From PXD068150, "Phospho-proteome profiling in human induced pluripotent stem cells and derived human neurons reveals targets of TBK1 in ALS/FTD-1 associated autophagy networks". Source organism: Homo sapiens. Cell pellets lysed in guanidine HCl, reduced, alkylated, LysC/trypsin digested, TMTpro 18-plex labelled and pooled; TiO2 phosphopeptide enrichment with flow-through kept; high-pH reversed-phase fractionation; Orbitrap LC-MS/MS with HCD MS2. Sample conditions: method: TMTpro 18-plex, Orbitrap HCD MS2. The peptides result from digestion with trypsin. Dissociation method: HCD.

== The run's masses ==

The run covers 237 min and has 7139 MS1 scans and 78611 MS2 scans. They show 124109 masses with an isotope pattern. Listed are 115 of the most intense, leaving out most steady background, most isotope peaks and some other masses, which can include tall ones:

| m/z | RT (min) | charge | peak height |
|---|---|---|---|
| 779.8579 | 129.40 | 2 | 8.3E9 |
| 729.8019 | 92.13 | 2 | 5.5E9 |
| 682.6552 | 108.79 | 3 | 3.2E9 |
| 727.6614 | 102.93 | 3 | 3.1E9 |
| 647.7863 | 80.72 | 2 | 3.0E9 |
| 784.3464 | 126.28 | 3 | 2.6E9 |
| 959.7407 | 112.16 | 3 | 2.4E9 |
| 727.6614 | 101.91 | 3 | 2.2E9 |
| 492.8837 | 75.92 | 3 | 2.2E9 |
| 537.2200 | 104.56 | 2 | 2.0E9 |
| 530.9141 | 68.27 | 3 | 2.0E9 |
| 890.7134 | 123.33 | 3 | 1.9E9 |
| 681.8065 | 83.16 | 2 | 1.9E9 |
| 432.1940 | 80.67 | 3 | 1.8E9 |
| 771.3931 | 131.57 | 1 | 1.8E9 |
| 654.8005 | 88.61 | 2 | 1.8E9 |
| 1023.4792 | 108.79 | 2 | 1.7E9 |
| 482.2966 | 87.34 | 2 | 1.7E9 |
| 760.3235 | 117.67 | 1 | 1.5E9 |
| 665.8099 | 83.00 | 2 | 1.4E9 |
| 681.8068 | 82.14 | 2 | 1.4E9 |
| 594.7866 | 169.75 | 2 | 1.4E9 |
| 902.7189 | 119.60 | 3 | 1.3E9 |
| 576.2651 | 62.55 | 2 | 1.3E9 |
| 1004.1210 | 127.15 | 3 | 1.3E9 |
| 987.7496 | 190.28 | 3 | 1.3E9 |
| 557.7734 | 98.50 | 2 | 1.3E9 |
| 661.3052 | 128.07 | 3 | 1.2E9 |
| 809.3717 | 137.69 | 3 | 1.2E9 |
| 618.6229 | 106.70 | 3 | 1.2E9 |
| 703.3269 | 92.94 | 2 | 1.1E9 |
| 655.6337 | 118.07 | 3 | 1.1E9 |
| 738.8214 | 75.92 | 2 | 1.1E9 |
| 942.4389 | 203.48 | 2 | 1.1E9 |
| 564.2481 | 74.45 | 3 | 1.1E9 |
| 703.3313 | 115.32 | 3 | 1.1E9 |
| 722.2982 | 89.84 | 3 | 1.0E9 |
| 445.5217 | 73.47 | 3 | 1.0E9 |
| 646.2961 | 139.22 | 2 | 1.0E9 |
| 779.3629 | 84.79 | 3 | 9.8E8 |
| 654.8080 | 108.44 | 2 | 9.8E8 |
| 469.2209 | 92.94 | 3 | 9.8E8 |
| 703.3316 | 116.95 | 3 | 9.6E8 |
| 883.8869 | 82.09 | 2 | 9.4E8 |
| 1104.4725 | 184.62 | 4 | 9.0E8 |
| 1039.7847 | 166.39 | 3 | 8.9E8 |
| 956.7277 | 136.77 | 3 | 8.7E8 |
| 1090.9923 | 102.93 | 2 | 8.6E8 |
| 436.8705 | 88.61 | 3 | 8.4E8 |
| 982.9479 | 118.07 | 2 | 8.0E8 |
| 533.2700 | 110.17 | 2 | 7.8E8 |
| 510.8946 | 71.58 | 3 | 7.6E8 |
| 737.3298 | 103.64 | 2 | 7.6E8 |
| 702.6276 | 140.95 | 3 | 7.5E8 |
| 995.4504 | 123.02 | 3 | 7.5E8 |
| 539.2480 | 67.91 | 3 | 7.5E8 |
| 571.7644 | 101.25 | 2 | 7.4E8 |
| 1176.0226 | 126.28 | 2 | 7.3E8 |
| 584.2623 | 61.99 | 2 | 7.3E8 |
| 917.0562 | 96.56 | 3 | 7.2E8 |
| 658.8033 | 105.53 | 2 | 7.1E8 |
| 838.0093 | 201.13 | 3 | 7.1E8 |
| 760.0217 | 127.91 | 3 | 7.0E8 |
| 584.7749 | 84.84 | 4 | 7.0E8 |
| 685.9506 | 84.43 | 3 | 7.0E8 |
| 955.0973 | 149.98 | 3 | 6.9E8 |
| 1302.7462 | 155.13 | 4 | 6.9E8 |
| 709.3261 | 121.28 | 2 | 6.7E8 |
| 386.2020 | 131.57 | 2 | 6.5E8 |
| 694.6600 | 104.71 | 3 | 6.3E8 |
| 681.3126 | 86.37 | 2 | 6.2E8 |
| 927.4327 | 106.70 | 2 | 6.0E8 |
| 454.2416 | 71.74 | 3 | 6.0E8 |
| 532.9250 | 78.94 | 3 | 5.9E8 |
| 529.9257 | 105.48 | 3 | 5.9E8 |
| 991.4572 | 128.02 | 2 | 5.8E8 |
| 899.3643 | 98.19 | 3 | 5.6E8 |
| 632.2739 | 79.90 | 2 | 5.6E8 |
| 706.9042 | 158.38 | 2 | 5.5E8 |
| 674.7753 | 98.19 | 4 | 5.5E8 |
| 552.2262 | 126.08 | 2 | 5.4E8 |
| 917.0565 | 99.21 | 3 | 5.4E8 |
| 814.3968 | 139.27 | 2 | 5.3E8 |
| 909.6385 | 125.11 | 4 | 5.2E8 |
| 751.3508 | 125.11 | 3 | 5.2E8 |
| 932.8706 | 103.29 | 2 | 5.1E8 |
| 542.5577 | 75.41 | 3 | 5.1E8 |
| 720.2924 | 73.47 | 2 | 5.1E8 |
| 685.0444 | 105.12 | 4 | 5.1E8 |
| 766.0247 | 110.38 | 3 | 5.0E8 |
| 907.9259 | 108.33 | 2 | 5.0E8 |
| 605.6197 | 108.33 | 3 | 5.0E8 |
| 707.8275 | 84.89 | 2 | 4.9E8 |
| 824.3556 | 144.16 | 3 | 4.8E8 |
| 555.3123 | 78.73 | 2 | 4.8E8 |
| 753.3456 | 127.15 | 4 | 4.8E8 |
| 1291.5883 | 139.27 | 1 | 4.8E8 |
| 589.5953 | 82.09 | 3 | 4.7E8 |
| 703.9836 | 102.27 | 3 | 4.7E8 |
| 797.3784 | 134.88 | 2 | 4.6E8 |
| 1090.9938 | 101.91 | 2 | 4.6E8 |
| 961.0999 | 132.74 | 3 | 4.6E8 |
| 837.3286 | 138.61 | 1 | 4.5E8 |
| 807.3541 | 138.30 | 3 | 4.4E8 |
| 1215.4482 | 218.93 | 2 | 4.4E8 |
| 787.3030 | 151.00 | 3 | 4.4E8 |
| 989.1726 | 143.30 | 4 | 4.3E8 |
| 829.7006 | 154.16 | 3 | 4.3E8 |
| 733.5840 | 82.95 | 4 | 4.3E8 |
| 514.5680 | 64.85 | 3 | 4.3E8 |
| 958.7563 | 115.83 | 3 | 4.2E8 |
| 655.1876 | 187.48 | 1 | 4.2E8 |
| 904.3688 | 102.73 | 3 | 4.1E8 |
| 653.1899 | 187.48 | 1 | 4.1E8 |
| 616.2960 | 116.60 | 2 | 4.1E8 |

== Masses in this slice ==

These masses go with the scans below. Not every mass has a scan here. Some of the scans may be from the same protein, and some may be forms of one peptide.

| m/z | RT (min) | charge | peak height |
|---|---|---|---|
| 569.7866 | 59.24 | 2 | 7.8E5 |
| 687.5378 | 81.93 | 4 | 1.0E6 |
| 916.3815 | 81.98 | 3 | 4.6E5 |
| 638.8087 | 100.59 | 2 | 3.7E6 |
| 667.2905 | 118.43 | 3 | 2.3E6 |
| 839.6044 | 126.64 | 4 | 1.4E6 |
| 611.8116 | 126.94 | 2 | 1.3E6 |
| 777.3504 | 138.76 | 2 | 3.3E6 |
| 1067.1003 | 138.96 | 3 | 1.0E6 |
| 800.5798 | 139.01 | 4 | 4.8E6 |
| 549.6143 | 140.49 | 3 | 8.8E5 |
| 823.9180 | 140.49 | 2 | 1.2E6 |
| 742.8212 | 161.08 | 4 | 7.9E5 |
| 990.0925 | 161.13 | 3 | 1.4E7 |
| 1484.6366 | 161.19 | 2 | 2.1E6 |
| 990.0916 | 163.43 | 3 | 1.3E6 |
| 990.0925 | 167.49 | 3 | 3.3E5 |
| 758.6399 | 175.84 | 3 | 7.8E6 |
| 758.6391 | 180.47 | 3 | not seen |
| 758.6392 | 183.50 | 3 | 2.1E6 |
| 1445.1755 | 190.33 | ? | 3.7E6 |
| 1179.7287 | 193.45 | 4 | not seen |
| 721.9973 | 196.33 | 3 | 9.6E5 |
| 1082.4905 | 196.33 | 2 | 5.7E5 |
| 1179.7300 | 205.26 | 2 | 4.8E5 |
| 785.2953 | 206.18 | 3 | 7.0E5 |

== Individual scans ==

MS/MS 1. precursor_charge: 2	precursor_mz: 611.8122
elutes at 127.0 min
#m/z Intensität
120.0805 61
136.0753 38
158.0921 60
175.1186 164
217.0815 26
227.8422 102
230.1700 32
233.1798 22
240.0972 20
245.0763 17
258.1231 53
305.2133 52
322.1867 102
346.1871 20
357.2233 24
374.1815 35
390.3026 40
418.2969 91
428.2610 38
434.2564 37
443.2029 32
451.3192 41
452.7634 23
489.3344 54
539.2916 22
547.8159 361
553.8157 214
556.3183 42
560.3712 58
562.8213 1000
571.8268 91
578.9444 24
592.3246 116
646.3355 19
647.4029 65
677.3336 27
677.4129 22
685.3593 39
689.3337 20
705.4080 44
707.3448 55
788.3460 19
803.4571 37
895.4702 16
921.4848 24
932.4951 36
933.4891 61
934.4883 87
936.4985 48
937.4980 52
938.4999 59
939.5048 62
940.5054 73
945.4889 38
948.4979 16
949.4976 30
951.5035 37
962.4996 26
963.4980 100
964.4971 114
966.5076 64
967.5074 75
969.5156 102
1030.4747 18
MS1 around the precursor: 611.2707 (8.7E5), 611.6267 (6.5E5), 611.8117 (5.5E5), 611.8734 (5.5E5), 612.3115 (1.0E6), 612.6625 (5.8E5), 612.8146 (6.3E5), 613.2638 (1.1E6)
Fragment annotation:
120.0805	imm F
158.0921	y1-NH3
175.1186	y1
305.2133	tag ion
322.1867	y2
390.3026	a1
418.2969	b1
489.3344	b2
560.3712	b3
562.8213	precursor-H3PO4++
647.4029	b4
707.3448	y7-H3PO4
803.4571	b6-H3PO4
Putative peptide: (+304.21)-IAASS(+79.97)SFR (prob. 45%); else (+304.21)-IAASSS(+79.97)FR (prob. 45%)

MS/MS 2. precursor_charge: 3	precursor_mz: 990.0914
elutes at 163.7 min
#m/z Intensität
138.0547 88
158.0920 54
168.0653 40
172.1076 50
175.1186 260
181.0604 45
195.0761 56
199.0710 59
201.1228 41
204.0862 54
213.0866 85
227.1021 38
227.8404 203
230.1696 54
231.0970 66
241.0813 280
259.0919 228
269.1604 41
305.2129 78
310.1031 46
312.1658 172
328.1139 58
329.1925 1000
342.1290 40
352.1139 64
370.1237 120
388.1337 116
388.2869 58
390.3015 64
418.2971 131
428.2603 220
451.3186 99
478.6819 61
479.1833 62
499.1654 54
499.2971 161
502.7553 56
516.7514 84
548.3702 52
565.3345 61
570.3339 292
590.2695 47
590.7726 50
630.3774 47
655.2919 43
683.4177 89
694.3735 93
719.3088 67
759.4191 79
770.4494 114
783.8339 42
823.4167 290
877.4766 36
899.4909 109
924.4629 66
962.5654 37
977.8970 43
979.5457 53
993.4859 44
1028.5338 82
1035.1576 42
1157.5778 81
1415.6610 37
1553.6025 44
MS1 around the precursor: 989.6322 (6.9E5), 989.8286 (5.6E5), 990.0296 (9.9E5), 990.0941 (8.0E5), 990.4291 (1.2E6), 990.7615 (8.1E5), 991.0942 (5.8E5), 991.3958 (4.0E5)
Fragment annotation:
158.0920	y1-NH3
175.1186	y1
201.1228	internal-SI
213.0866	internal-ET-H2O
231.0970	internal-ET
241.0813	internal-EE-H2O
259.0919	internal-EE
305.2129	tag ion
312.1658	y3-NH3
329.1925	y3
370.1237	internal-EEE-H2O
388.1337	internal-EEE
390.3015	a1
418.2971	b1
428.2603	y4
499.2971	y5
565.3345	b2
570.3339	y6
630.3774	b3-CH4SO
683.4177	y7
694.3735	b3
759.4191	b4-CH4SO
770.4494	y8
823.4167	b4
899.4909	y9
924.4629	b5
993.4859	b6-H3PO4
1028.5338	y10
1157.5778	y11
1415.6610	y13
1553.6025	b10
Putative peptide: (+304.21)-IM(+15.99)EETS(+79.97)GM(+15.99)EEEEEEESIAAVPGR (prob. 95%)

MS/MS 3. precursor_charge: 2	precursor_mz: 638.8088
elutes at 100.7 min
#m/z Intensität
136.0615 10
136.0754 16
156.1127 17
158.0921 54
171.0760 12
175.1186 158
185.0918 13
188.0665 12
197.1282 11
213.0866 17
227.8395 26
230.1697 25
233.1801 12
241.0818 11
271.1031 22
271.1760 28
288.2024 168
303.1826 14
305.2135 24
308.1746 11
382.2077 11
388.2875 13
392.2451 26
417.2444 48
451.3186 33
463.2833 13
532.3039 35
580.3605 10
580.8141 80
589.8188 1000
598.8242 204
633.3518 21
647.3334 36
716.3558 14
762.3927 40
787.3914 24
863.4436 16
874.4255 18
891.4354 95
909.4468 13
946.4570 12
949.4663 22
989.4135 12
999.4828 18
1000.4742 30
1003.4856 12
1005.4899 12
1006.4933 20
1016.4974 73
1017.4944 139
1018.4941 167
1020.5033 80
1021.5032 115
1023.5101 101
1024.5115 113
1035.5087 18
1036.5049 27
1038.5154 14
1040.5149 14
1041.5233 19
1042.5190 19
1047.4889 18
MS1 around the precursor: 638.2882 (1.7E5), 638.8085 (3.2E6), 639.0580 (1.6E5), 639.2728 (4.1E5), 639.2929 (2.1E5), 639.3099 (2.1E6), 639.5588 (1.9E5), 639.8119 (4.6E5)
Fragment annotation:
158.0921	y1-NH3
175.1186	y1
271.1760	y2-NH3
288.2024	y2
305.2135	tag ion
392.2451	b1
417.2444	y3
463.2833	b2
532.3039	b3-H3PO4
589.8188	precursor-H3PO4++
633.3518	b4-H3PO4
647.3334	y5
716.3558	y6-H3PO4
762.3927	b5-H3PO4
787.3914	y7-H3PO4
891.4354	b6-H3PO4
989.4135	b6
Putative peptide: (+304.21)-SAS(+79.97)TEELR (prob. 98%)

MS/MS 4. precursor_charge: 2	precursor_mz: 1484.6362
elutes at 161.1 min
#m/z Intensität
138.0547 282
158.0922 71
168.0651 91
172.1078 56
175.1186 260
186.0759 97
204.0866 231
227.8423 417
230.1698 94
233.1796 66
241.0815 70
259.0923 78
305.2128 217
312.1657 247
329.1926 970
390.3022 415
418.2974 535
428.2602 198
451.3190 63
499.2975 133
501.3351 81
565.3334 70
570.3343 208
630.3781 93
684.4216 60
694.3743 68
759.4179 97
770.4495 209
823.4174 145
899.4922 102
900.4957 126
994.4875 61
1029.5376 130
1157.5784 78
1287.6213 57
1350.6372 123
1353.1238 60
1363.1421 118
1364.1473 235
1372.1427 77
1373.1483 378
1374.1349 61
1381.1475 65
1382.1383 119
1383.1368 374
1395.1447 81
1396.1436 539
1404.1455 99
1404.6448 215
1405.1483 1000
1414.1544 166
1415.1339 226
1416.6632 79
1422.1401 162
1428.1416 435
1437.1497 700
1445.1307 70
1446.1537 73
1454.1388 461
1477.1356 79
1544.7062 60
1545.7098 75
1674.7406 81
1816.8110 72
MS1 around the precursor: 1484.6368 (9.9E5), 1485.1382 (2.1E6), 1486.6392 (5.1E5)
Same neutral mass as scan 2, at another charge, but 3 min earlier. A modification may sit on another residue here, which would move the fragments between the two sites. Recurring here: that scan's y1, y3, y4, y5, y6, y8, y9 and y11.
Fragment annotation:
158.0922	y1-NH3
175.1186	y1
305.2128	tag ion
312.1657	y3-NH3
329.1926	y3
390.3022	a1
418.2974	b1
428.2602	y4
499.2975	y5
501.3351	b2-CH4SO
565.3334	b2
570.3343	y6
630.3781	b3-CH4SO
694.3743	b3
759.4179	b4-CH4SO
770.4495	y8
823.4174	b4
899.4922	y9
1157.5784	y11
1544.7062	y14
1545.7098	y14 M+1
Putative peptide: (+304.21)-IM(+15.99)EET(+79.97)SGM(+15.99)EEEEEEESIAAVPGR (prob. 55%); else (+304.21)-IM(+15.99)EETS(+79.97)GM(+15.99)EEEEEEESIAAVPGR (prob. 45%)

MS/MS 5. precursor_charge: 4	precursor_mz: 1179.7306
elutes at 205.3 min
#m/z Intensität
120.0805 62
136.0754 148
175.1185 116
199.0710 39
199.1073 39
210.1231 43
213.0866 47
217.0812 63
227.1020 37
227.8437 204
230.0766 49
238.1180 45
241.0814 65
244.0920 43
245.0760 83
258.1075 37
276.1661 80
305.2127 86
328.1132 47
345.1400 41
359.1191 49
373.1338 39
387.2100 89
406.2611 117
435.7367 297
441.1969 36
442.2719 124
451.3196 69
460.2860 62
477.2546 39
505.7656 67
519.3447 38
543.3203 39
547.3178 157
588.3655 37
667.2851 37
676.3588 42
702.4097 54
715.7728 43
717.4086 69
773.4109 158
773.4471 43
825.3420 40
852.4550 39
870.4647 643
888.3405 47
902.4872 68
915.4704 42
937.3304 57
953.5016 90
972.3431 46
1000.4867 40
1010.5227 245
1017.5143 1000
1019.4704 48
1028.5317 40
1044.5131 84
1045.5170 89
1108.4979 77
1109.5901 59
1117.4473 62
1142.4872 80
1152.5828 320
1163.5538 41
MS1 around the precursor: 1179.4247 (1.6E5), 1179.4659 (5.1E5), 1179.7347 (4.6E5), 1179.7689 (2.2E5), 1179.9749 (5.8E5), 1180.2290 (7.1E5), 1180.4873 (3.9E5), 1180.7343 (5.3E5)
Fragment annotation:
136.0754	imm Y
175.1185	y1
199.0710	internal-DT-H2O
199.1073	internal-PE-CO
217.0812	internal-DT
227.1020	internal-PE
230.0766	internal-ND
244.0920	internal-DQ
245.0760	internal-ED
258.1075	internal-QE
276.1661	y2
305.2127	tag ion
345.1400	internal-TDQ
359.1191	internal-NDE
373.1338	internal-DQE
387.2100	y7++
435.7367	y8++
442.2719	b1
460.2860	y4
477.2546	y9-H3PO4++
505.7656	y10-H3PO4++
543.3203	b2
547.3178	y5
676.3588	y6
715.7728	b9-H3PO4++
773.4109	y7
825.3420	b4
852.4550	y8-H2O
870.4647	y8
953.5016	y9-H3PO4
972.3431	b14++
1010.5227	y10-H3PO4
1019.4704	b6-H3PO4
1108.4979	y10
1109.5901	y11-H3PO4
1117.4473	b6
Putative peptide: (+304.21)-HTS(+79.97)DYEDT(+79.97)DTEGGAYTDQELDETLNDEVGT(+79.97)PPESAITR (prob. 70%); else (+304.21)-HTS(+79.97)DYEDTDT(+79.97)EGGAYTDQELDETLNDEVGT(+79.97)PPESAITR (prob. 5%)

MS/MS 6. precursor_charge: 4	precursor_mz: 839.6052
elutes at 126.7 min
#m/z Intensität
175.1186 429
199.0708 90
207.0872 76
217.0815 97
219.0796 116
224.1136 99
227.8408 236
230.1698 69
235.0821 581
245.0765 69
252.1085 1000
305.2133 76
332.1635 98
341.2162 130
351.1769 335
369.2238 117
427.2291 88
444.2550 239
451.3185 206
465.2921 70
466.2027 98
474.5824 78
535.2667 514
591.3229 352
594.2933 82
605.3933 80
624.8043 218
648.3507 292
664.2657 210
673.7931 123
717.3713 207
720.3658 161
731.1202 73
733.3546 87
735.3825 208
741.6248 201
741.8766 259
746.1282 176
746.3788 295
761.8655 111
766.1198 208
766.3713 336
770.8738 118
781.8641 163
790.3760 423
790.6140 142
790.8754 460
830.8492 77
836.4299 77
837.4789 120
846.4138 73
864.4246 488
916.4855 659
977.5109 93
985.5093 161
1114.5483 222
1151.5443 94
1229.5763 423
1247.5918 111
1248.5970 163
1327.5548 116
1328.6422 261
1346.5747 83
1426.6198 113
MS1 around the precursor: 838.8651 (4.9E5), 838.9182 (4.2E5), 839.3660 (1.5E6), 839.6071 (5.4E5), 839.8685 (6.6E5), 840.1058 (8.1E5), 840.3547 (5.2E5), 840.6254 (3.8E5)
Fragment annotation:
175.1186	y1
305.2133	tag ion
341.2162	y5++
535.2667	b2
648.3507	b3
717.3713	b4-H2O
735.3825	b4
836.4299	a5
846.4138	b5-H2O
864.4246	b5
916.4855	y7-NH3
977.5109	b6
Putative peptide: (+304.21)-DDISEIQS(+79.97)LAS(+79.97)DHS(+79.97)GRS(+79.97)HDRPPRR (prob. 75%)

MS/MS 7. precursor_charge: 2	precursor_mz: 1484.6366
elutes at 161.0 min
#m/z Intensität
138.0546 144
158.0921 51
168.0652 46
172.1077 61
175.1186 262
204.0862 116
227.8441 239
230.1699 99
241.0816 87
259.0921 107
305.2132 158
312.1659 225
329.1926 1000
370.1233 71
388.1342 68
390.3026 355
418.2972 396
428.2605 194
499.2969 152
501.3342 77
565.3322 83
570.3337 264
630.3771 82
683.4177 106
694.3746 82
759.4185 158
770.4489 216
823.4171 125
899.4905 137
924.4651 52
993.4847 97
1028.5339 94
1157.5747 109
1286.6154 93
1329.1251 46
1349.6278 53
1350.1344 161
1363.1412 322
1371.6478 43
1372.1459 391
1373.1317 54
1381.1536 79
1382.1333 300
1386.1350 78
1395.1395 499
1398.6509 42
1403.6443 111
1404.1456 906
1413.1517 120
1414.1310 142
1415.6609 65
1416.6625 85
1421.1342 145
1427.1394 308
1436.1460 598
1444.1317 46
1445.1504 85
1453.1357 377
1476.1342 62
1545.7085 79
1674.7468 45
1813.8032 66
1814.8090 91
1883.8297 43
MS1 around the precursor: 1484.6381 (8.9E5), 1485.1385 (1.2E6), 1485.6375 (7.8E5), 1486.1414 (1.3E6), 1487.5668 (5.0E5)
Same neutral mass as scan 2, in a different charge state, but 3 min earlier. Shared peaks include that scan's y5, y6, y7, y8, y9, y10, y11 and y13.
Fragment annotation:
158.0921	y1-NH3
175.1186	y1
305.2132	tag ion
312.1659	y3-NH3
329.1926	y3
370.1233	internal-EEE-H2O
388.1342	internal-EEE
390.3026	a1
418.2972	b1
428.2605	y4
499.2969	y5
501.3342	b2-CH4SO
565.3322	b2
570.3337	y6
630.3771	b3-CH4SO
683.4177	y7
694.3746	b3
759.4185	b4-CH4SO
770.4489	y8
823.4171	b4
899.4905	y9
924.4651	b5
993.4847	b6-H3PO4
1028.5339	y10
1157.5747	y11
1286.6154	y12
1415.6609	y13
1416.6625	y13 M+1
1813.8032	y17-CH4SO
1814.8090	y17-CH4SO M+1
Putative peptide: (+304.21)-IM(+15.99)EETS(+79.97)GM(+15.99)EEEEEEESIAAVPGR (prob. 95%)

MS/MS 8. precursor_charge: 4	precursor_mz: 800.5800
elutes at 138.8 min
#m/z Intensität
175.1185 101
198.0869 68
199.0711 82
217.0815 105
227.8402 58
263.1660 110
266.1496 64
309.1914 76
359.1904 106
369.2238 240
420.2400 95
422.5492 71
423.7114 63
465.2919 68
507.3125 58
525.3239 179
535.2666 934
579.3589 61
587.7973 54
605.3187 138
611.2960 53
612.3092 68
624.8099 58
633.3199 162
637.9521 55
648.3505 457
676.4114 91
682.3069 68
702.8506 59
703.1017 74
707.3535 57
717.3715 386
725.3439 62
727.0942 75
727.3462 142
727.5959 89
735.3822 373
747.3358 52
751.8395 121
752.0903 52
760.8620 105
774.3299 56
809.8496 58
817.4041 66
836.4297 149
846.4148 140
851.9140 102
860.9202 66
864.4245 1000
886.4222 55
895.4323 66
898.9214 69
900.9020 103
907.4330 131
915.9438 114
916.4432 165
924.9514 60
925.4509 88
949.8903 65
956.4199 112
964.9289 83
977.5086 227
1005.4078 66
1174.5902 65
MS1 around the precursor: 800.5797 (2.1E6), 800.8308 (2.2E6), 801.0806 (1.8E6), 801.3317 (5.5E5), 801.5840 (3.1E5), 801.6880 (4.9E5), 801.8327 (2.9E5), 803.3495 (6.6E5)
Fragment annotation:
175.1185	y1
199.0711	internal-SE-H2O
217.0815	internal-SE
263.1660	y4++
369.2238	y3
420.2400	b1
507.3125	y4-H2O
525.3239	y4
535.2666	b2
648.3505	b3
682.3069	y11-H3PO4++
717.3715	b4-H2O
735.3822	b4
836.4297	a5
846.4148	b5-H2O
864.4245	b5
977.5086	b6
1174.5902	b8-H3PO4
Putative peptide: (+304.21)-DDISEIQS(+79.97)LAS(+79.97)DHS(+79.97)GRS(+79.97)HDRPPR (prob. 95%)

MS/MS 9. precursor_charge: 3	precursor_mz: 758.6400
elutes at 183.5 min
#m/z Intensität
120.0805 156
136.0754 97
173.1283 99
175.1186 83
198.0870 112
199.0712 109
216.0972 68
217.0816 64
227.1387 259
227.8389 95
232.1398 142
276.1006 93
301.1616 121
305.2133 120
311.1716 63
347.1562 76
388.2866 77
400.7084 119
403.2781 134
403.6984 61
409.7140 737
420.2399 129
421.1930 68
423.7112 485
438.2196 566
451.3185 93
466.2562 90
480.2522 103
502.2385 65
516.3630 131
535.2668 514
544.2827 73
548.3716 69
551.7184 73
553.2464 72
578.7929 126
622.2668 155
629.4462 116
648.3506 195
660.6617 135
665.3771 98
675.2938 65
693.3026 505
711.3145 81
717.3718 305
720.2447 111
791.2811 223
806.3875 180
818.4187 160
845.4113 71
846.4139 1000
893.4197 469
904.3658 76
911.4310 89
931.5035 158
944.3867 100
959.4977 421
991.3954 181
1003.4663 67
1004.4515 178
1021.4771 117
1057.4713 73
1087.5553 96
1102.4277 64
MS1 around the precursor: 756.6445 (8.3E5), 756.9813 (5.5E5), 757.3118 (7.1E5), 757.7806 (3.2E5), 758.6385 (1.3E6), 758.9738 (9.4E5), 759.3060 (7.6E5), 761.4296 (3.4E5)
Compared with scan 8, this peptide measures about 925.39 Da lighter. The peaks in common include that scan's b1, b2, b3 and y1.
Fragment annotation:
175.1186	y1
232.1398	y2
301.1616	y3-H3PO4
305.2133	tag ion
420.2399	b1
438.2196	y4-H3PO4
535.2668	b2
553.2464	y5-H3PO4
648.3506	b3
717.3718	b4-H3PO4
720.2447	y6-H3PO4
791.2811	y7-H3PO4
846.4139	b5-H3PO4
904.3658	y8-H3PO4
944.3867	b5
959.4977	b6-H3PO4
991.3954	y9-H3PO4
1057.4713	b6
1087.5553	b7-H3PO4
Putative peptide: (+304.21)-DDIS(+79.97)EIQSLAS(+79.97)DHS(+79.97)GR (prob. 98%)

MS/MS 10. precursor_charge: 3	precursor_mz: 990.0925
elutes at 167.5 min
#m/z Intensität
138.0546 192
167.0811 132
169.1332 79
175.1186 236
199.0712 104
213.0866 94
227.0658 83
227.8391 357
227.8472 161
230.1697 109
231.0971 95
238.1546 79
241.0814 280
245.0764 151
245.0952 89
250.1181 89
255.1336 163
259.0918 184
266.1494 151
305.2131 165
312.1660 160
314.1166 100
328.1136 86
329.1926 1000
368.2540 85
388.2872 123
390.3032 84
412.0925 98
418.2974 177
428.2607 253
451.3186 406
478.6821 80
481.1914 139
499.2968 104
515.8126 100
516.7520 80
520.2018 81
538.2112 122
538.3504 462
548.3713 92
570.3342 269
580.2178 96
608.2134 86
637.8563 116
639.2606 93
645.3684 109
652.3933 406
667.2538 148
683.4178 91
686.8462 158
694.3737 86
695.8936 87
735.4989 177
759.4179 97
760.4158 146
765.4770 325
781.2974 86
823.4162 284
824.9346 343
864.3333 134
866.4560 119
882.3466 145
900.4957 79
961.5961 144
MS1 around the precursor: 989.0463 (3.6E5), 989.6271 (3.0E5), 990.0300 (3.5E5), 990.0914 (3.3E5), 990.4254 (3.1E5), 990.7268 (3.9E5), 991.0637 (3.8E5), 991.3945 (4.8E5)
Fragment annotation:
175.1186	y1
305.2131	tag ion
312.1660	y3-NH3
329.1926	y3
390.3032	a1
418.2974	b1
428.2607	y4
499.2968	y5
570.3342	y6
683.4178	y7
694.3737	b3
759.4179	b4-CH4SO
823.4162	b4
Putative peptide: (+304.21)-IM(+15.99)EETSGM(+15.99)EEEEEEES(+79.97)IAAVPGR (prob. 40%); else (+304.21)-IM(+15.99)EET(+79.97)SGM(+15.99)EEEEEEESIAAVPGR (prob. 25%); else (+304.21)-IM(+15.99)EETS(+79.97)GM(+15.99)EEEEEEESIAAVPGR (prob. 25%)

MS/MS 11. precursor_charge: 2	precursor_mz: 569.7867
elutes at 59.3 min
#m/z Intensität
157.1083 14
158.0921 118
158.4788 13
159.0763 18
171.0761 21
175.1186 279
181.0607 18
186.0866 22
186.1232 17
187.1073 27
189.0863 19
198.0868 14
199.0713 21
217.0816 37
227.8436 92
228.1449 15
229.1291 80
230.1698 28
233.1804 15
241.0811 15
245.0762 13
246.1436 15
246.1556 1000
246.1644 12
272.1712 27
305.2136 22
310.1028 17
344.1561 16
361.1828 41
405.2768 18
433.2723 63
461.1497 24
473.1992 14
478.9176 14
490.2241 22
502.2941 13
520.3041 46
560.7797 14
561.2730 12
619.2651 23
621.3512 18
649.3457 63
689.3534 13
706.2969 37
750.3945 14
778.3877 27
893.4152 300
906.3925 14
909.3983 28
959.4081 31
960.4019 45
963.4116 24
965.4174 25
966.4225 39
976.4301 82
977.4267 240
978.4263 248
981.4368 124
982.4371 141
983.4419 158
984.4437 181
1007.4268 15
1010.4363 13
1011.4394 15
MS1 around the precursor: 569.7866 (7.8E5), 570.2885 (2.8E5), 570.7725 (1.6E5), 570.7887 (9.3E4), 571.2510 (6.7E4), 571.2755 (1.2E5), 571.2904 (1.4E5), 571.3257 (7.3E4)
Fragment annotation:
157.1083	y1-H2O
158.0921	y1-NH3
175.1186	y1
189.0863	internal-SE-CO
199.0713	internal-SE-H2O
217.0816	internal-SE
228.1449	y2-H2O
229.1291	y2-NH3
245.0762	internal-ED
246.1556	y2
305.2136	tag ion
344.1561	y3-NH3
361.1828	y3
405.2768	a1
433.2723	b1
461.1497	internal-SEED
473.1992	y4-NH3
490.2241	y4
502.2941	b2-H2O
520.3041	b2
560.7797	precursor-H2O++
561.2730	precursor-NH3++
619.2651	y5
621.3512	a3
649.3457	b3
706.2969	y6
750.3945	a4
778.3877	b4
893.4152	b5
Putative peptide: (+304.21)-QSEEDAR (prob. 99%)

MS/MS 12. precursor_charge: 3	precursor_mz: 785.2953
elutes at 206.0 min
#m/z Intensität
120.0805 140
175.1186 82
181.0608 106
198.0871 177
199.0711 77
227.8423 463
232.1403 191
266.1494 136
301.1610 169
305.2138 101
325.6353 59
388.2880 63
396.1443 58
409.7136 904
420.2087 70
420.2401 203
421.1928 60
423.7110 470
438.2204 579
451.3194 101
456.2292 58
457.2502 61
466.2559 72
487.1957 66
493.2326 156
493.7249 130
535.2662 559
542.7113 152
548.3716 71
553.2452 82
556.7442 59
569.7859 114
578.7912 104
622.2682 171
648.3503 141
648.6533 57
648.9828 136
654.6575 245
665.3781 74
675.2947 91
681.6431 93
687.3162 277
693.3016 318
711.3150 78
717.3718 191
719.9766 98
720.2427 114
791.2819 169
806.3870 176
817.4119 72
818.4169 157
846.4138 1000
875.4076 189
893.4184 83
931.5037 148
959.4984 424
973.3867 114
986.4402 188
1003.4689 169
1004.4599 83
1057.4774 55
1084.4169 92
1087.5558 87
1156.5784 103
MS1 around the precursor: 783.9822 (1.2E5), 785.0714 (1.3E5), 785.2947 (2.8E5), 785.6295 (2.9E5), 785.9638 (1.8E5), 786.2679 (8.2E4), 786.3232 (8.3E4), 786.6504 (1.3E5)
Against scan 9, this peptide measures about 79.97 Da heavier. Shared peaks include that scan's b1, b2, b3, b6, y1 and y2.
Fragment annotation:
175.1186	y1
232.1403	y2
301.1610	y3-H3PO4
305.2138	tag ion
396.1443	y7-H3PO4++
420.2401	b1
438.2204	y4-H3PO4
535.2662	b2
553.2452	y5-H3PO4
648.3503	b3
717.3718	b4-H3PO4
720.2427	y6-H3PO4
791.2819	y7-H3PO4
846.4138	b5-H3PO4
959.4984	b6-H3PO4
1057.4774	b6
1087.5558	b7-H3PO4
Putative peptide: (+304.21)-DDIS(+79.97)EIQS(+79.97)LAS(+79.97)DHS(+79.97)GR (prob. 98%)

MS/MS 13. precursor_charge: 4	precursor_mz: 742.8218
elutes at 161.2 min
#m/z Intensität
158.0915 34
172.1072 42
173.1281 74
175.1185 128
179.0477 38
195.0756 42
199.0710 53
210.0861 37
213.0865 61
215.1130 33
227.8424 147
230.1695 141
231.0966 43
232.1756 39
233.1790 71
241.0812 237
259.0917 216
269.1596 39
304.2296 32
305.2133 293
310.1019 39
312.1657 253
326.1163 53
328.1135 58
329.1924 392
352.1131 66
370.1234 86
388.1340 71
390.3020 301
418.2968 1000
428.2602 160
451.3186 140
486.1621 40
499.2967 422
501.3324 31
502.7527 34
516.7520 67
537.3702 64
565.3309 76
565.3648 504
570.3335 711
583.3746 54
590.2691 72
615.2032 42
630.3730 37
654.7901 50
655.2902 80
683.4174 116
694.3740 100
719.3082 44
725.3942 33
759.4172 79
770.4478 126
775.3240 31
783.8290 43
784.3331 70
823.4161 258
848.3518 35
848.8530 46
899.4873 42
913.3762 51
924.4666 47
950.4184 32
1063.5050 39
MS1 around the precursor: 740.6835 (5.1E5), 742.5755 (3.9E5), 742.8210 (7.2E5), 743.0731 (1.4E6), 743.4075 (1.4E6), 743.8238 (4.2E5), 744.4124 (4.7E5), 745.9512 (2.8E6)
The same neutral mass as scan 7, in a different charge state and at about the same time. Recurring here: that scan's y1, y3, y4, y5, y6, y7, y8 and y9.
Fragment annotation:
158.0915	y1-NH3
175.1185	y1
213.0865	internal-ET-H2O
215.1130	y2-NH3
231.0966	internal-ET
241.0812	internal-EE-H2O
259.0917	internal-EE
305.2133	tag ion
312.1657	y3-NH3
329.1924	y3
370.1234	internal-EEE-H2O
388.1340	internal-EEE
390.3020	a1
418.2968	b1
428.2602	y4
499.2967	y5
501.3324	b2-CH4SO
565.3309	b2
570.3335	y6
630.3730	b3-CH4SO
683.4174	y7
694.3740	b3
759.4172	b4-CH4SO
770.4478	y8
823.4161	b4
899.4873	y9
924.4666	b5
Putative peptide: (+304.21)-IM(+15.99)EETS(+79.97)GM(+15.99)EEEEEEESIAAVPGR (prob. 95%)

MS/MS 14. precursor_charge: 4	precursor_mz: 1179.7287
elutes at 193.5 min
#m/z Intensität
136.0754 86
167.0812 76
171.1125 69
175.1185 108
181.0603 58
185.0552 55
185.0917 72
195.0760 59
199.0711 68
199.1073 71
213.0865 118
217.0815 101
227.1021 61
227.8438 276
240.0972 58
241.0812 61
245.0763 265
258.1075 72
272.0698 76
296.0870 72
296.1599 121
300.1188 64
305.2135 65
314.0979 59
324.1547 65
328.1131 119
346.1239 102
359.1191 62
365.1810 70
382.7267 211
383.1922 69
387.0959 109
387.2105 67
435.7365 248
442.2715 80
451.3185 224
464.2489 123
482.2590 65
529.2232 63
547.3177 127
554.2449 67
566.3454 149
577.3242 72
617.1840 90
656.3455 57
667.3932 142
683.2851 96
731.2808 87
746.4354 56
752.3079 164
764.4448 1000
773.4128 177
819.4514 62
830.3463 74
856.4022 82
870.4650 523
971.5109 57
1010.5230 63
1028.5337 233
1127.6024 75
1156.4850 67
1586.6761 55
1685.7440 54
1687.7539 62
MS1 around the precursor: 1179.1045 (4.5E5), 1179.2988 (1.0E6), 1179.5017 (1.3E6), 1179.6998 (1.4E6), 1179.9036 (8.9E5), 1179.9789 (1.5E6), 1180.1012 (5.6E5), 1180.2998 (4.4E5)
Fragment annotation: no ion series assigned
Putative peptide: no reliable match

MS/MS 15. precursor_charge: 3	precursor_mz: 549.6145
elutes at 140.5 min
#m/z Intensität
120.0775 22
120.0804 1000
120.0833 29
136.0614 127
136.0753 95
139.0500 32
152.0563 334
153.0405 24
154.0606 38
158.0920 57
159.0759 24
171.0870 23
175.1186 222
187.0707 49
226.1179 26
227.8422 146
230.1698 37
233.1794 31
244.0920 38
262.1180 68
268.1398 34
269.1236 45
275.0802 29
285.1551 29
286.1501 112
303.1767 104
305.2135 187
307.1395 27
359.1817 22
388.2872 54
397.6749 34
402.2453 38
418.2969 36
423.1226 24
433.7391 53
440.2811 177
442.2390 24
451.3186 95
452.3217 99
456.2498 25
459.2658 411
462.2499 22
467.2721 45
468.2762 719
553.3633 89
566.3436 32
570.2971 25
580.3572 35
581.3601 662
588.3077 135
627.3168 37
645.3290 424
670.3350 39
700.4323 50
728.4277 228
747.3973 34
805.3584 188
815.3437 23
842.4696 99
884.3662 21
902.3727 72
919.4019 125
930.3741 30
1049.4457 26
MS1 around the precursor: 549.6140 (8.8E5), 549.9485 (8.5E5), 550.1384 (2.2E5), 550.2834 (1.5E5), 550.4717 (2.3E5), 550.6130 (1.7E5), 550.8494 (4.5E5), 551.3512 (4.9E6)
Fragment annotation:
120.0804	imm F
136.0753	imm Y
158.0920	y1-NH3
159.0759	internal-GE-CO
175.1186	y1
187.0707	internal-GE
244.0920	internal-GEG
262.1180	internal-FN
275.0802	internal-NC(+57.02)
285.1551	internal-GVQ
286.1501	y2-NH3
303.1767	y2
305.2135	tag ion
307.1395	y8+++
402.2453	y3
440.2811	a1
442.2390	y4-NH3
459.2658	y4
468.2762	b1
553.3633	a2
570.2971	y5-H2O
581.3601	b2
588.3077	y5
627.3168	y6-H2O
645.3290	y6
700.4323	a3
728.4277	b3
805.3584	y7
842.4696	b4
902.3727	y8-NH3
919.4019	y8
1049.4457	y9-NH3
Putative peptide: (+304.21)-YLFNC(+57.02)GEGVQR (prob. 99%)

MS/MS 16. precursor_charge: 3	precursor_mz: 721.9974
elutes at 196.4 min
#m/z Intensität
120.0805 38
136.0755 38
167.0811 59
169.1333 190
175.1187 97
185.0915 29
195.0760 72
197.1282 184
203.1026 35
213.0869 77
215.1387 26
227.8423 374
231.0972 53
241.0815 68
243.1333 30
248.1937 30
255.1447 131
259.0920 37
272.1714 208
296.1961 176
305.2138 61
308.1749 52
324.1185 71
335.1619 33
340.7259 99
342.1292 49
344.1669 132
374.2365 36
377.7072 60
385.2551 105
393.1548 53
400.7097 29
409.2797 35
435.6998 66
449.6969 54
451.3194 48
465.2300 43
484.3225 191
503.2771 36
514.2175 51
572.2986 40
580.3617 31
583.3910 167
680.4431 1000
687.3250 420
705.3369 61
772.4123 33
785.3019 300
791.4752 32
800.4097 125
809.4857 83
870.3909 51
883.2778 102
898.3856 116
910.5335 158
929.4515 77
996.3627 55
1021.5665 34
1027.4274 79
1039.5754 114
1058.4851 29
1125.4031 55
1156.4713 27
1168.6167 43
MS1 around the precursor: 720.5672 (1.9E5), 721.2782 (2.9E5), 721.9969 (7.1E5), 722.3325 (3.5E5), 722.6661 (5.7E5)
Fragment annotation:
169.1333	internal-PV-CO
175.1187	y1
197.1282	internal-PV
203.1026	internal-ET-CO
213.0869	internal-ET-H2O
215.1387	internal-LE-CO
231.0972	internal-ET
241.0815	internal-EE-H2O
243.1333	internal-LE
255.1447	y2-NH3
259.0920	internal-EE
272.1714	y2
296.1961	internal-PVV
305.2138	tag ion
340.7259	y6++
385.2551	y3
409.2797	internal-PVVI
484.3225	y4
503.2771	b2-H3PO4
583.3910	y5
680.4431	y6
785.3019	b4-H3PO4
791.4752	y7-H2O
809.4857	y7
883.2778	b4
898.3856	b5-H3PO4
910.5335	y8
996.3627	b5
1021.5665	y9-H2O
1027.4274	b6-H3PO4
1039.5754	y9
1125.4031	b6
1156.4713	b7-H3PO4
1168.6167	y10
Putative peptide: (+304.21)-S(+79.97)ES(+79.97)DLEETEPVVIPR (prob. 99%)

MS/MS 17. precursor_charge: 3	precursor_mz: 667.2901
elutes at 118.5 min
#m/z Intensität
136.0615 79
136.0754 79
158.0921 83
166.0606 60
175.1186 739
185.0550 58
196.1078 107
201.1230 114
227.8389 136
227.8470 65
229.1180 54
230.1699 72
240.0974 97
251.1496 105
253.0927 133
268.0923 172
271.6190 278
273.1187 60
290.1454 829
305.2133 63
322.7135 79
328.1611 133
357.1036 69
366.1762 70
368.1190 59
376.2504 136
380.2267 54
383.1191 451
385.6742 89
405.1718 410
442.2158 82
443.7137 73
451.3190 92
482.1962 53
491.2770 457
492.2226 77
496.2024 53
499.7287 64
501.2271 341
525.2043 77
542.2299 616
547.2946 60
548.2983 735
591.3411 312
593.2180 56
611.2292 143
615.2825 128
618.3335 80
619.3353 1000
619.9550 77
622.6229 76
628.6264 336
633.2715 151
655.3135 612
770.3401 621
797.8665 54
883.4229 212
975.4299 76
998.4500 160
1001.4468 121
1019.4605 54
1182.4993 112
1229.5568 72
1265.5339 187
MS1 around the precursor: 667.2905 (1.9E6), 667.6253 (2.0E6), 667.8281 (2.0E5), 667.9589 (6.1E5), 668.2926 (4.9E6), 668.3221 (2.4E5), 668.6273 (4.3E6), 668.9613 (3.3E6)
Fragment annotation:
158.0921	y1-NH3
175.1186	y1
201.1230	internal-DL-CO
229.1180	internal-DL
251.1496	internal-LH
253.0927	internal-HD
271.6190	y4++
273.1187	y2-NH3
290.1454	y2
305.2133	tag ion
328.1611	y5++
366.1762	internal-DLH
368.1190	internal-HDD
376.2504	b1
385.6742	y6++
405.1718	y3
442.2158	y7++
491.2770	b2
499.7287	y8++
525.2043	y4-NH3
542.2299	y4
548.2983	b3
591.3411	a4
619.3353	b4
655.3135	y5
770.3401	y6
883.4229	y7
998.4500	y8
1019.4605	b8-H3PO4
1182.4993	y10-H3PO4
Putative peptide: (+304.21)-ADGATS(+79.97)DDLDLHDDR (prob. 80%); else (+304.21)-ADGAT(+79.97)SDDLDLHDDR (prob. 15%)

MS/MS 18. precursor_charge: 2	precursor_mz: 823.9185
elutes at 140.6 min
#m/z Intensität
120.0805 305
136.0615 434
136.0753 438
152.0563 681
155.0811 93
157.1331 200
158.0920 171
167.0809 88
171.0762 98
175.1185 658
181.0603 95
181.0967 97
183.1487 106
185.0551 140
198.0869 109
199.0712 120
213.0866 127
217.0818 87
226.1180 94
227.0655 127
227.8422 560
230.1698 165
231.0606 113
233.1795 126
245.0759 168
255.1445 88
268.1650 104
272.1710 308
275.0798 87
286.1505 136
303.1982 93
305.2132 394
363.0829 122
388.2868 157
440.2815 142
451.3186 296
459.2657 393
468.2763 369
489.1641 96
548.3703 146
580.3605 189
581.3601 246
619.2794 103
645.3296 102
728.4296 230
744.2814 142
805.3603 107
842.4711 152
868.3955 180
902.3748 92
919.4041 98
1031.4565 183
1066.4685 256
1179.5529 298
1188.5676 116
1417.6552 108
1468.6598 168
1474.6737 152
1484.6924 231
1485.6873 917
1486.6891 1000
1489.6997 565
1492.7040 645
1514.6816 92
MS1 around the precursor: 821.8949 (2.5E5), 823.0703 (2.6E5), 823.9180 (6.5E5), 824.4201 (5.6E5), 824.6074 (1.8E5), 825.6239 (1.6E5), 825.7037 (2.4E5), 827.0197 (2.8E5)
The same neutral mass as scan 15, at another charge and at about the same time. The peaks in common include scan 15's b2, b3, b4, y1, y4, y6, y7 and y8.
Fragment annotation:
120.0805	imm F
136.0753	imm Y
158.0920	y1-NH3
175.1185	y1
286.1505	y2-NH3
305.2132	tag ion
440.2815	a1
459.2657	y4
468.2763	b1
581.3601	b2
645.3296	y6
728.4296	b3
805.3603	y7
842.4711	b4
902.3748	y8-NH3
919.4041	y8
1066.4685	y9
1179.5529	y10
1188.5676	b7
Putative peptide: (+304.21)-YLFNC(+57.02)GEGVQR (prob. 99%)

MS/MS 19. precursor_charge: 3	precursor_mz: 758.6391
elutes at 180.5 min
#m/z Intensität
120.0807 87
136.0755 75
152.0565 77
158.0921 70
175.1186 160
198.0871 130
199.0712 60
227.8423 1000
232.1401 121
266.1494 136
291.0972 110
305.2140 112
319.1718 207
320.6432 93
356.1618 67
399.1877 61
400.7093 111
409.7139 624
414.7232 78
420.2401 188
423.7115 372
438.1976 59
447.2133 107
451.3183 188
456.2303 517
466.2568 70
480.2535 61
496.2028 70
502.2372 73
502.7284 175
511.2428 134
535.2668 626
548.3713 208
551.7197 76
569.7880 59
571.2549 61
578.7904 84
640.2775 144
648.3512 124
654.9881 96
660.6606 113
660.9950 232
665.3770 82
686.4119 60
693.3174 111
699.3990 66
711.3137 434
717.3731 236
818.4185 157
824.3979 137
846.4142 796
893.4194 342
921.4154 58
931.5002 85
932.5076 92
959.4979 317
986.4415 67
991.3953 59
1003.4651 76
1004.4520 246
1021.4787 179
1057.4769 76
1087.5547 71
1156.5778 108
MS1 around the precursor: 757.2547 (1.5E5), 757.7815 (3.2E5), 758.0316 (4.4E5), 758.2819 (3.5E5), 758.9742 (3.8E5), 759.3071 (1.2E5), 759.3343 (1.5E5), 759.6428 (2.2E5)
The same precursor as scan 9, but 3 min earlier. A modification may sit on another residue here, which would move the fragments between the two sites. Shared peaks include that scan's b1, b2, b3, b6, y1 and y2.
Fragment annotation:
158.0921	y1-NH3
175.1186	y1
232.1401	y2
305.2140	tag ion
319.1718	y3
320.6432	y6-H3PO4++
356.1618	y7-H3PO4++
420.2401	b1
456.2303	y4
496.2028	y9-H3PO4++
535.2668	b2
571.2549	y5
640.2775	y6-H3PO4
648.3512	b3
711.3137	y7-H3PO4
717.3731	b4-H3PO4
824.3979	y8-H3PO4
846.4142	b5-H3PO4
959.4979	b6-H3PO4
991.3953	y9-H3PO4
1057.4769	b6
1087.5547	b7-H3PO4
Putative peptide: (+304.21)-DDIS(+79.97)EIQS(+79.97)LAS(+79.97)DHSGR (prob. 98%)

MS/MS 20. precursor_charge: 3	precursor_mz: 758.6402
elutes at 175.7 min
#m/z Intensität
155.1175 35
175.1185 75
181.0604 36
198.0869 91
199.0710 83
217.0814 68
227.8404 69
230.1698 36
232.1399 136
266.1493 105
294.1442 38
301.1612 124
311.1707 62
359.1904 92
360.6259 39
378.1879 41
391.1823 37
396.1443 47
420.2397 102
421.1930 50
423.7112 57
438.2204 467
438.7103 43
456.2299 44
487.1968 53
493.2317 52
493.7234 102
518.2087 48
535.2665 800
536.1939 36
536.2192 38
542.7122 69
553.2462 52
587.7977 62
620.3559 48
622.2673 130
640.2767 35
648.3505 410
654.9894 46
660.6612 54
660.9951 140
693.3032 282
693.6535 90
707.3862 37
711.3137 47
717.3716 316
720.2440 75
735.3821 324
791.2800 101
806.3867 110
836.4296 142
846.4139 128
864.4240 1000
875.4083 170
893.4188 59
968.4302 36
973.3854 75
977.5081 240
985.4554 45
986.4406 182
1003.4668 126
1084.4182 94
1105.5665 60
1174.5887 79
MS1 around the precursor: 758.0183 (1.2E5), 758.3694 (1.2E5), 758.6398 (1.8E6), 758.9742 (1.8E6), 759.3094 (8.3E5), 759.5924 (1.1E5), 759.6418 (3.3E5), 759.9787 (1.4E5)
Same precursor as scan 9, but 8 min earlier. A modification may sit on another residue here, which would move the fragments between the two sites. The peaks in common include scan 9's b1, b2, b3, y1 and y2.
Fragment annotation:
175.1185	y1
199.0710	internal-SE-H2O
217.0814	internal-SE
232.1399	y2
301.1612	y3-H3PO4
360.6259	y6-H3PO4++
396.1443	y7-H3PO4++
420.2397	b1
438.2204	y4-H3PO4
535.2665	b2
536.1939	y4
553.2462	y5-H3PO4
620.3559	a3
648.3505	b3
707.3862	a4
717.3716	b4-H2O
720.2440	y6-H3PO4
735.3821	b4
791.2800	y7-H3PO4
836.4296	a5
846.4139	b5-H2O
864.4240	b5
977.5081	b6
1105.5665	b7
1174.5887	b8-H3PO4
Putative peptide: (+304.21)-DDISEIQS(+79.97)LAS(+79.97)DHS(+79.97)GR (prob. 99%)

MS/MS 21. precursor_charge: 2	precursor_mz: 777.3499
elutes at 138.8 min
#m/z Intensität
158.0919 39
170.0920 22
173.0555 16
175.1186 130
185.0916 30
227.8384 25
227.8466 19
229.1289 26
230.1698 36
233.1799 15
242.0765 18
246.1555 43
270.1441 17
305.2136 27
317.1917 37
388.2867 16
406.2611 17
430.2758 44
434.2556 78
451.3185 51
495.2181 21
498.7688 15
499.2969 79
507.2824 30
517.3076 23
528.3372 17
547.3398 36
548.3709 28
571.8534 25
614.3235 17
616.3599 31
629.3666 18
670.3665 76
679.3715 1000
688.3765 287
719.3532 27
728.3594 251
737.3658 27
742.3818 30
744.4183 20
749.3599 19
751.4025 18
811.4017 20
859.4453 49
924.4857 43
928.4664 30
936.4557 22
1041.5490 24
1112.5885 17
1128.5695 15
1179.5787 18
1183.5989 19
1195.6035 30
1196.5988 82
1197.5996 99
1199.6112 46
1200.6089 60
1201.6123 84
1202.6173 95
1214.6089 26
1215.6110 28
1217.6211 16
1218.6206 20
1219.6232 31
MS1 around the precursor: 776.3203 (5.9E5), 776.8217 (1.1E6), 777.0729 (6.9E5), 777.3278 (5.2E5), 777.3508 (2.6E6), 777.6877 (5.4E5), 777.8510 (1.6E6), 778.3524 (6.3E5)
Fragment annotation:
158.0919	y1-NH3
175.1186	y1
229.1289	y2-NH3
246.1555	y2
305.2136	tag ion
317.1917	y3
406.2611	a1
430.2758	y4
434.2556	b1
499.2969	y5-H3PO4
547.3398	b2
614.3235	y6-H3PO4
616.3599	b3-H3PO4
728.3594	precursor-H3PO4++
742.3818	y7-H3PO4
744.4183	b4-H3PO4
859.4453	b5-H3PO4
Putative peptide: (+304.21)-EIS(+79.97)QDS(+79.97)LAAR (prob. 99%)

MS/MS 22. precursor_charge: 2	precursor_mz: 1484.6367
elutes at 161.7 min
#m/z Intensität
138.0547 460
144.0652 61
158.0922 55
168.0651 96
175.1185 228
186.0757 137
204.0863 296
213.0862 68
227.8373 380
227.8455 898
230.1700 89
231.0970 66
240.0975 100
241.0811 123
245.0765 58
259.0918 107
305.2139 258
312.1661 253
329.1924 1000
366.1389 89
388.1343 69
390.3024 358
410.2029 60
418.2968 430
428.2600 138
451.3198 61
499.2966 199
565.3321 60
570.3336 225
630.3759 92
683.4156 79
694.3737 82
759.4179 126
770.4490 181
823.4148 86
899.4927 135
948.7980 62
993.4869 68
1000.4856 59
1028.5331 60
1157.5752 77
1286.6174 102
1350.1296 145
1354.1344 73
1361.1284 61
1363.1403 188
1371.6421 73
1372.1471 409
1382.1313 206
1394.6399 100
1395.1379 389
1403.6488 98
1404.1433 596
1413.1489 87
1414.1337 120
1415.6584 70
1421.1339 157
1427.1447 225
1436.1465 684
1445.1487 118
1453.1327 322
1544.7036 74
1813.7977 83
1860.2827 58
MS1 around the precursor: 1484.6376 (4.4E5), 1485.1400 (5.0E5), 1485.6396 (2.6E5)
Same precursor as scan 7. A modification may sit on another residue here, which would move the fragments between the two sites. The peaks in common include scan 7's y6, y7, y8, y9, y10, y11, y12 and y13.
Fragment annotation:
158.0922	y1-NH3
175.1185	y1
305.2139	tag ion
312.1661	y3-NH3
329.1924	y3
388.1343	internal-EEE
390.3024	a1
418.2968	b1
428.2600	y4
499.2966	y5
565.3321	b2
570.3336	y6
630.3759	b3-CH4SO
683.4156	y7
694.3737	b3
759.4179	b4-CH4SO
770.4490	y8
823.4148	b4
899.4927	y9
993.4869	b6-H3PO4
1028.5331	y10
1157.5752	y11
1286.6174	y12
1415.6584	y13
1544.7036	y14
1813.7977	y17-CH4SO
Putative peptide: (+304.21)-IM(+15.99)EET(+79.97)SGM(+15.99)EEEEEEESIAAVPGR (prob. 50%); else (+304.21)-IM(+15.99)EETS(+79.97)GM(+15.99)EEEEEEESIAAVPGR (prob. 45%)

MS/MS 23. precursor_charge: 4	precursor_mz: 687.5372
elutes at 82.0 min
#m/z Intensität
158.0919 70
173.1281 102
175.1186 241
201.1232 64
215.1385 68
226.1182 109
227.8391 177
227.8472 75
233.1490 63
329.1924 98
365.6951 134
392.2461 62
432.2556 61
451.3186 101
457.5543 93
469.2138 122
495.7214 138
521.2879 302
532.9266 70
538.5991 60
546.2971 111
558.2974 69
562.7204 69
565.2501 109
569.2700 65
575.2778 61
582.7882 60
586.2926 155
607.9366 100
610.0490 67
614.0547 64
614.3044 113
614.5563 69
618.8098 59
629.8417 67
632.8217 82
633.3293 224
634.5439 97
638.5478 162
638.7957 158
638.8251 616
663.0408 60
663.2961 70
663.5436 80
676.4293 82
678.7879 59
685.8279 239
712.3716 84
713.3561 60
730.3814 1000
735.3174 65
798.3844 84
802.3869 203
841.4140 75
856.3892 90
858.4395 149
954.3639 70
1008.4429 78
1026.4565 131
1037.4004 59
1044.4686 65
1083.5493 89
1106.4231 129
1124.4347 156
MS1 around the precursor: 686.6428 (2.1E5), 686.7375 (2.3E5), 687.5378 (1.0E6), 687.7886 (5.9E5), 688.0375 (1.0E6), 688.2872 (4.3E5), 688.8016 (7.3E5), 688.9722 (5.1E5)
Fragment annotation:
158.0919	y1-NH3
175.1186	y1
365.6951	y7++
392.2461	b1
432.2556	y4
521.2879	b2
546.2971	y5
633.3293	y6
663.0408	precursor-H3PO4++++
663.2961	precursor-H3PO4++++ M+1
663.5436	precursor-H3PO4++++ M+2
712.3716	y7-H2O
713.3561	y7-NH3
730.3814	y7
802.3869	b5-H3PO4
841.4140	y8-NH3
858.4395	y8
1083.5493	y10
Putative peptide: (+304.21)-SEPS(+79.97)DHS(+79.97)RHS(+79.97)PQQPSNGSLR (prob. 95%)

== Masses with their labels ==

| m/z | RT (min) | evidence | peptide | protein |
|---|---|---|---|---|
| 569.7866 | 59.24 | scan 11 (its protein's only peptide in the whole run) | (+304.21)-QSEEDAR | NUB1 (rests on one peptide) |
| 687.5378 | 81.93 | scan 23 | (+304.21)-SEPS(+79.97)DHS(+79.97)RHS(+79.97)PQQPSNGSLR | TJP1 |
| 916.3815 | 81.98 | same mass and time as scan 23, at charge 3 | (+304.21)-SEPS(+79.97)DHS(+79.97)RHS(+79.97)PQQPSNGSLR | TJP1 |
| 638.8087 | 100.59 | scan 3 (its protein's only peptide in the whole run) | (+304.21)-SAS(+79.97)TEELR | KANK1 (rests on one peptide) |
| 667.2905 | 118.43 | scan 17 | (+304.21)-ADGATS(+79.97)DDLDLHDDR (site uncertain) | TJP1 |
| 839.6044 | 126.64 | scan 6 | (+304.21)-DDISEIQS(+79.97)LAS(+79.97)DHS(+79.97)GRS(+79.97)HDRPPRR (uncertain) | TJP1, if the peptide is right |
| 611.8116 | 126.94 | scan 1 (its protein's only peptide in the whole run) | (+304.21)-IAASS(+79.97)SFR (site uncertain) | SH3GL1 (rests on one peptide) |
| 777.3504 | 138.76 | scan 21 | (+304.21)-EIS(+79.97)QDS(+79.97)LAAR | TJP1 |
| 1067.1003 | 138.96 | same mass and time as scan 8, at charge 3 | (+304.21)-DDISEIQS(+79.97)LAS(+79.97)DHS(+79.97)GRS(+79.97)HDRPPR | TJP1 |
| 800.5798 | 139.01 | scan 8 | (+304.21)-DDISEIQS(+79.97)LAS(+79.97)DHS(+79.97)GRS(+79.97)HDRPPR | TJP1 |
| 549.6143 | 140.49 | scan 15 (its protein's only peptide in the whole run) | (+304.21)-YLFNC(+57.02)GEGVQR | ELAC2 (rests on one peptide) |
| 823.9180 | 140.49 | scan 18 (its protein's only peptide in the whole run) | (+304.21)-YLFNC(+57.02)GEGVQR | ELAC2 (rests on one peptide) |
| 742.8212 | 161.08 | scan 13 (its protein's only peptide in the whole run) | (+304.21)-IM(+15.99)EETS(+79.97)GM(+15.99)EEEEEEESIAAVPGR | BAZ2A (rests on one peptide) |
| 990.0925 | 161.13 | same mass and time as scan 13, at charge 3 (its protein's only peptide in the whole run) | (+304.21)-IM(+15.99)EETS(+79.97)GM(+15.99)EEEEEEESIAAVPGR | BAZ2A (rests on one peptide) |
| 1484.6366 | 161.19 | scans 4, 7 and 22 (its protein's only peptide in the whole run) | (+304.21)-IM(+15.99)EETS(+79.97)GM(+15.99)EEEEEEESIAAVPGR | BAZ2A (rests on one peptide) |
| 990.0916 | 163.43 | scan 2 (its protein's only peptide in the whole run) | (+304.21)-IM(+15.99)EETS(+79.97)GM(+15.99)EEEEEEESIAAVPGR | BAZ2A (rests on one peptide) |
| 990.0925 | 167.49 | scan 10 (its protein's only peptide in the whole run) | (+304.21)-IM(+15.99)EETSGM(+15.99)EEEEEEES(+79.97)IAAVPGR (site uncertain) | BAZ2A (rests on one peptide) |
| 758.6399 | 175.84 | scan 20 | (+304.21)-DDISEIQS(+79.97)LAS(+79.97)DHS(+79.97)GR | TJP1 |
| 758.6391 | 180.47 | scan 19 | (+304.21)-DDIS(+79.97)EIQS(+79.97)LAS(+79.97)DHSGR | TJP1 |
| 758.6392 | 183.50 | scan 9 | (+304.21)-DDIS(+79.97)EIQSLAS(+79.97)DHS(+79.97)GR | TJP1 |
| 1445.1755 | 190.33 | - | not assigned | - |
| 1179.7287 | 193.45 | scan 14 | not assigned | - |
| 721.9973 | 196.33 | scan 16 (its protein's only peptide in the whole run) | (+304.21)-S(+79.97)ES(+79.97)DLEETEPVVIPR | TOP2B (rests on one peptide) |
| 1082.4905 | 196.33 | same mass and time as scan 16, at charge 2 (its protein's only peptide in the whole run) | (+304.21)-S(+79.97)ES(+79.97)DLEETEPVVIPR | TOP2B (rests on one peptide) |
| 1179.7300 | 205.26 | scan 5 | (+304.21)-HTS(+79.97)DYEDT(+79.97)DTEGGAYTDQELDETLNDEVGT(+79.97)PPESAITR (uncertain) | TJP1, if the peptide is right |
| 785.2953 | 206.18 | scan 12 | (+304.21)-DDIS(+79.97)EIQS(+79.97)LAS(+79.97)DHS(+79.97)GR | TJP1 |

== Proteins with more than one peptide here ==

- Scans 8, 9, 12, 17, 19, 20, 21 and 23: 5 peptides of Tight junction protein 1 (TJP1, Q07157). These scans cover residues 210-219, 287-309, 320-339 and 805-819 of its 1748 residues. Scans 5 and 6 may belong here too.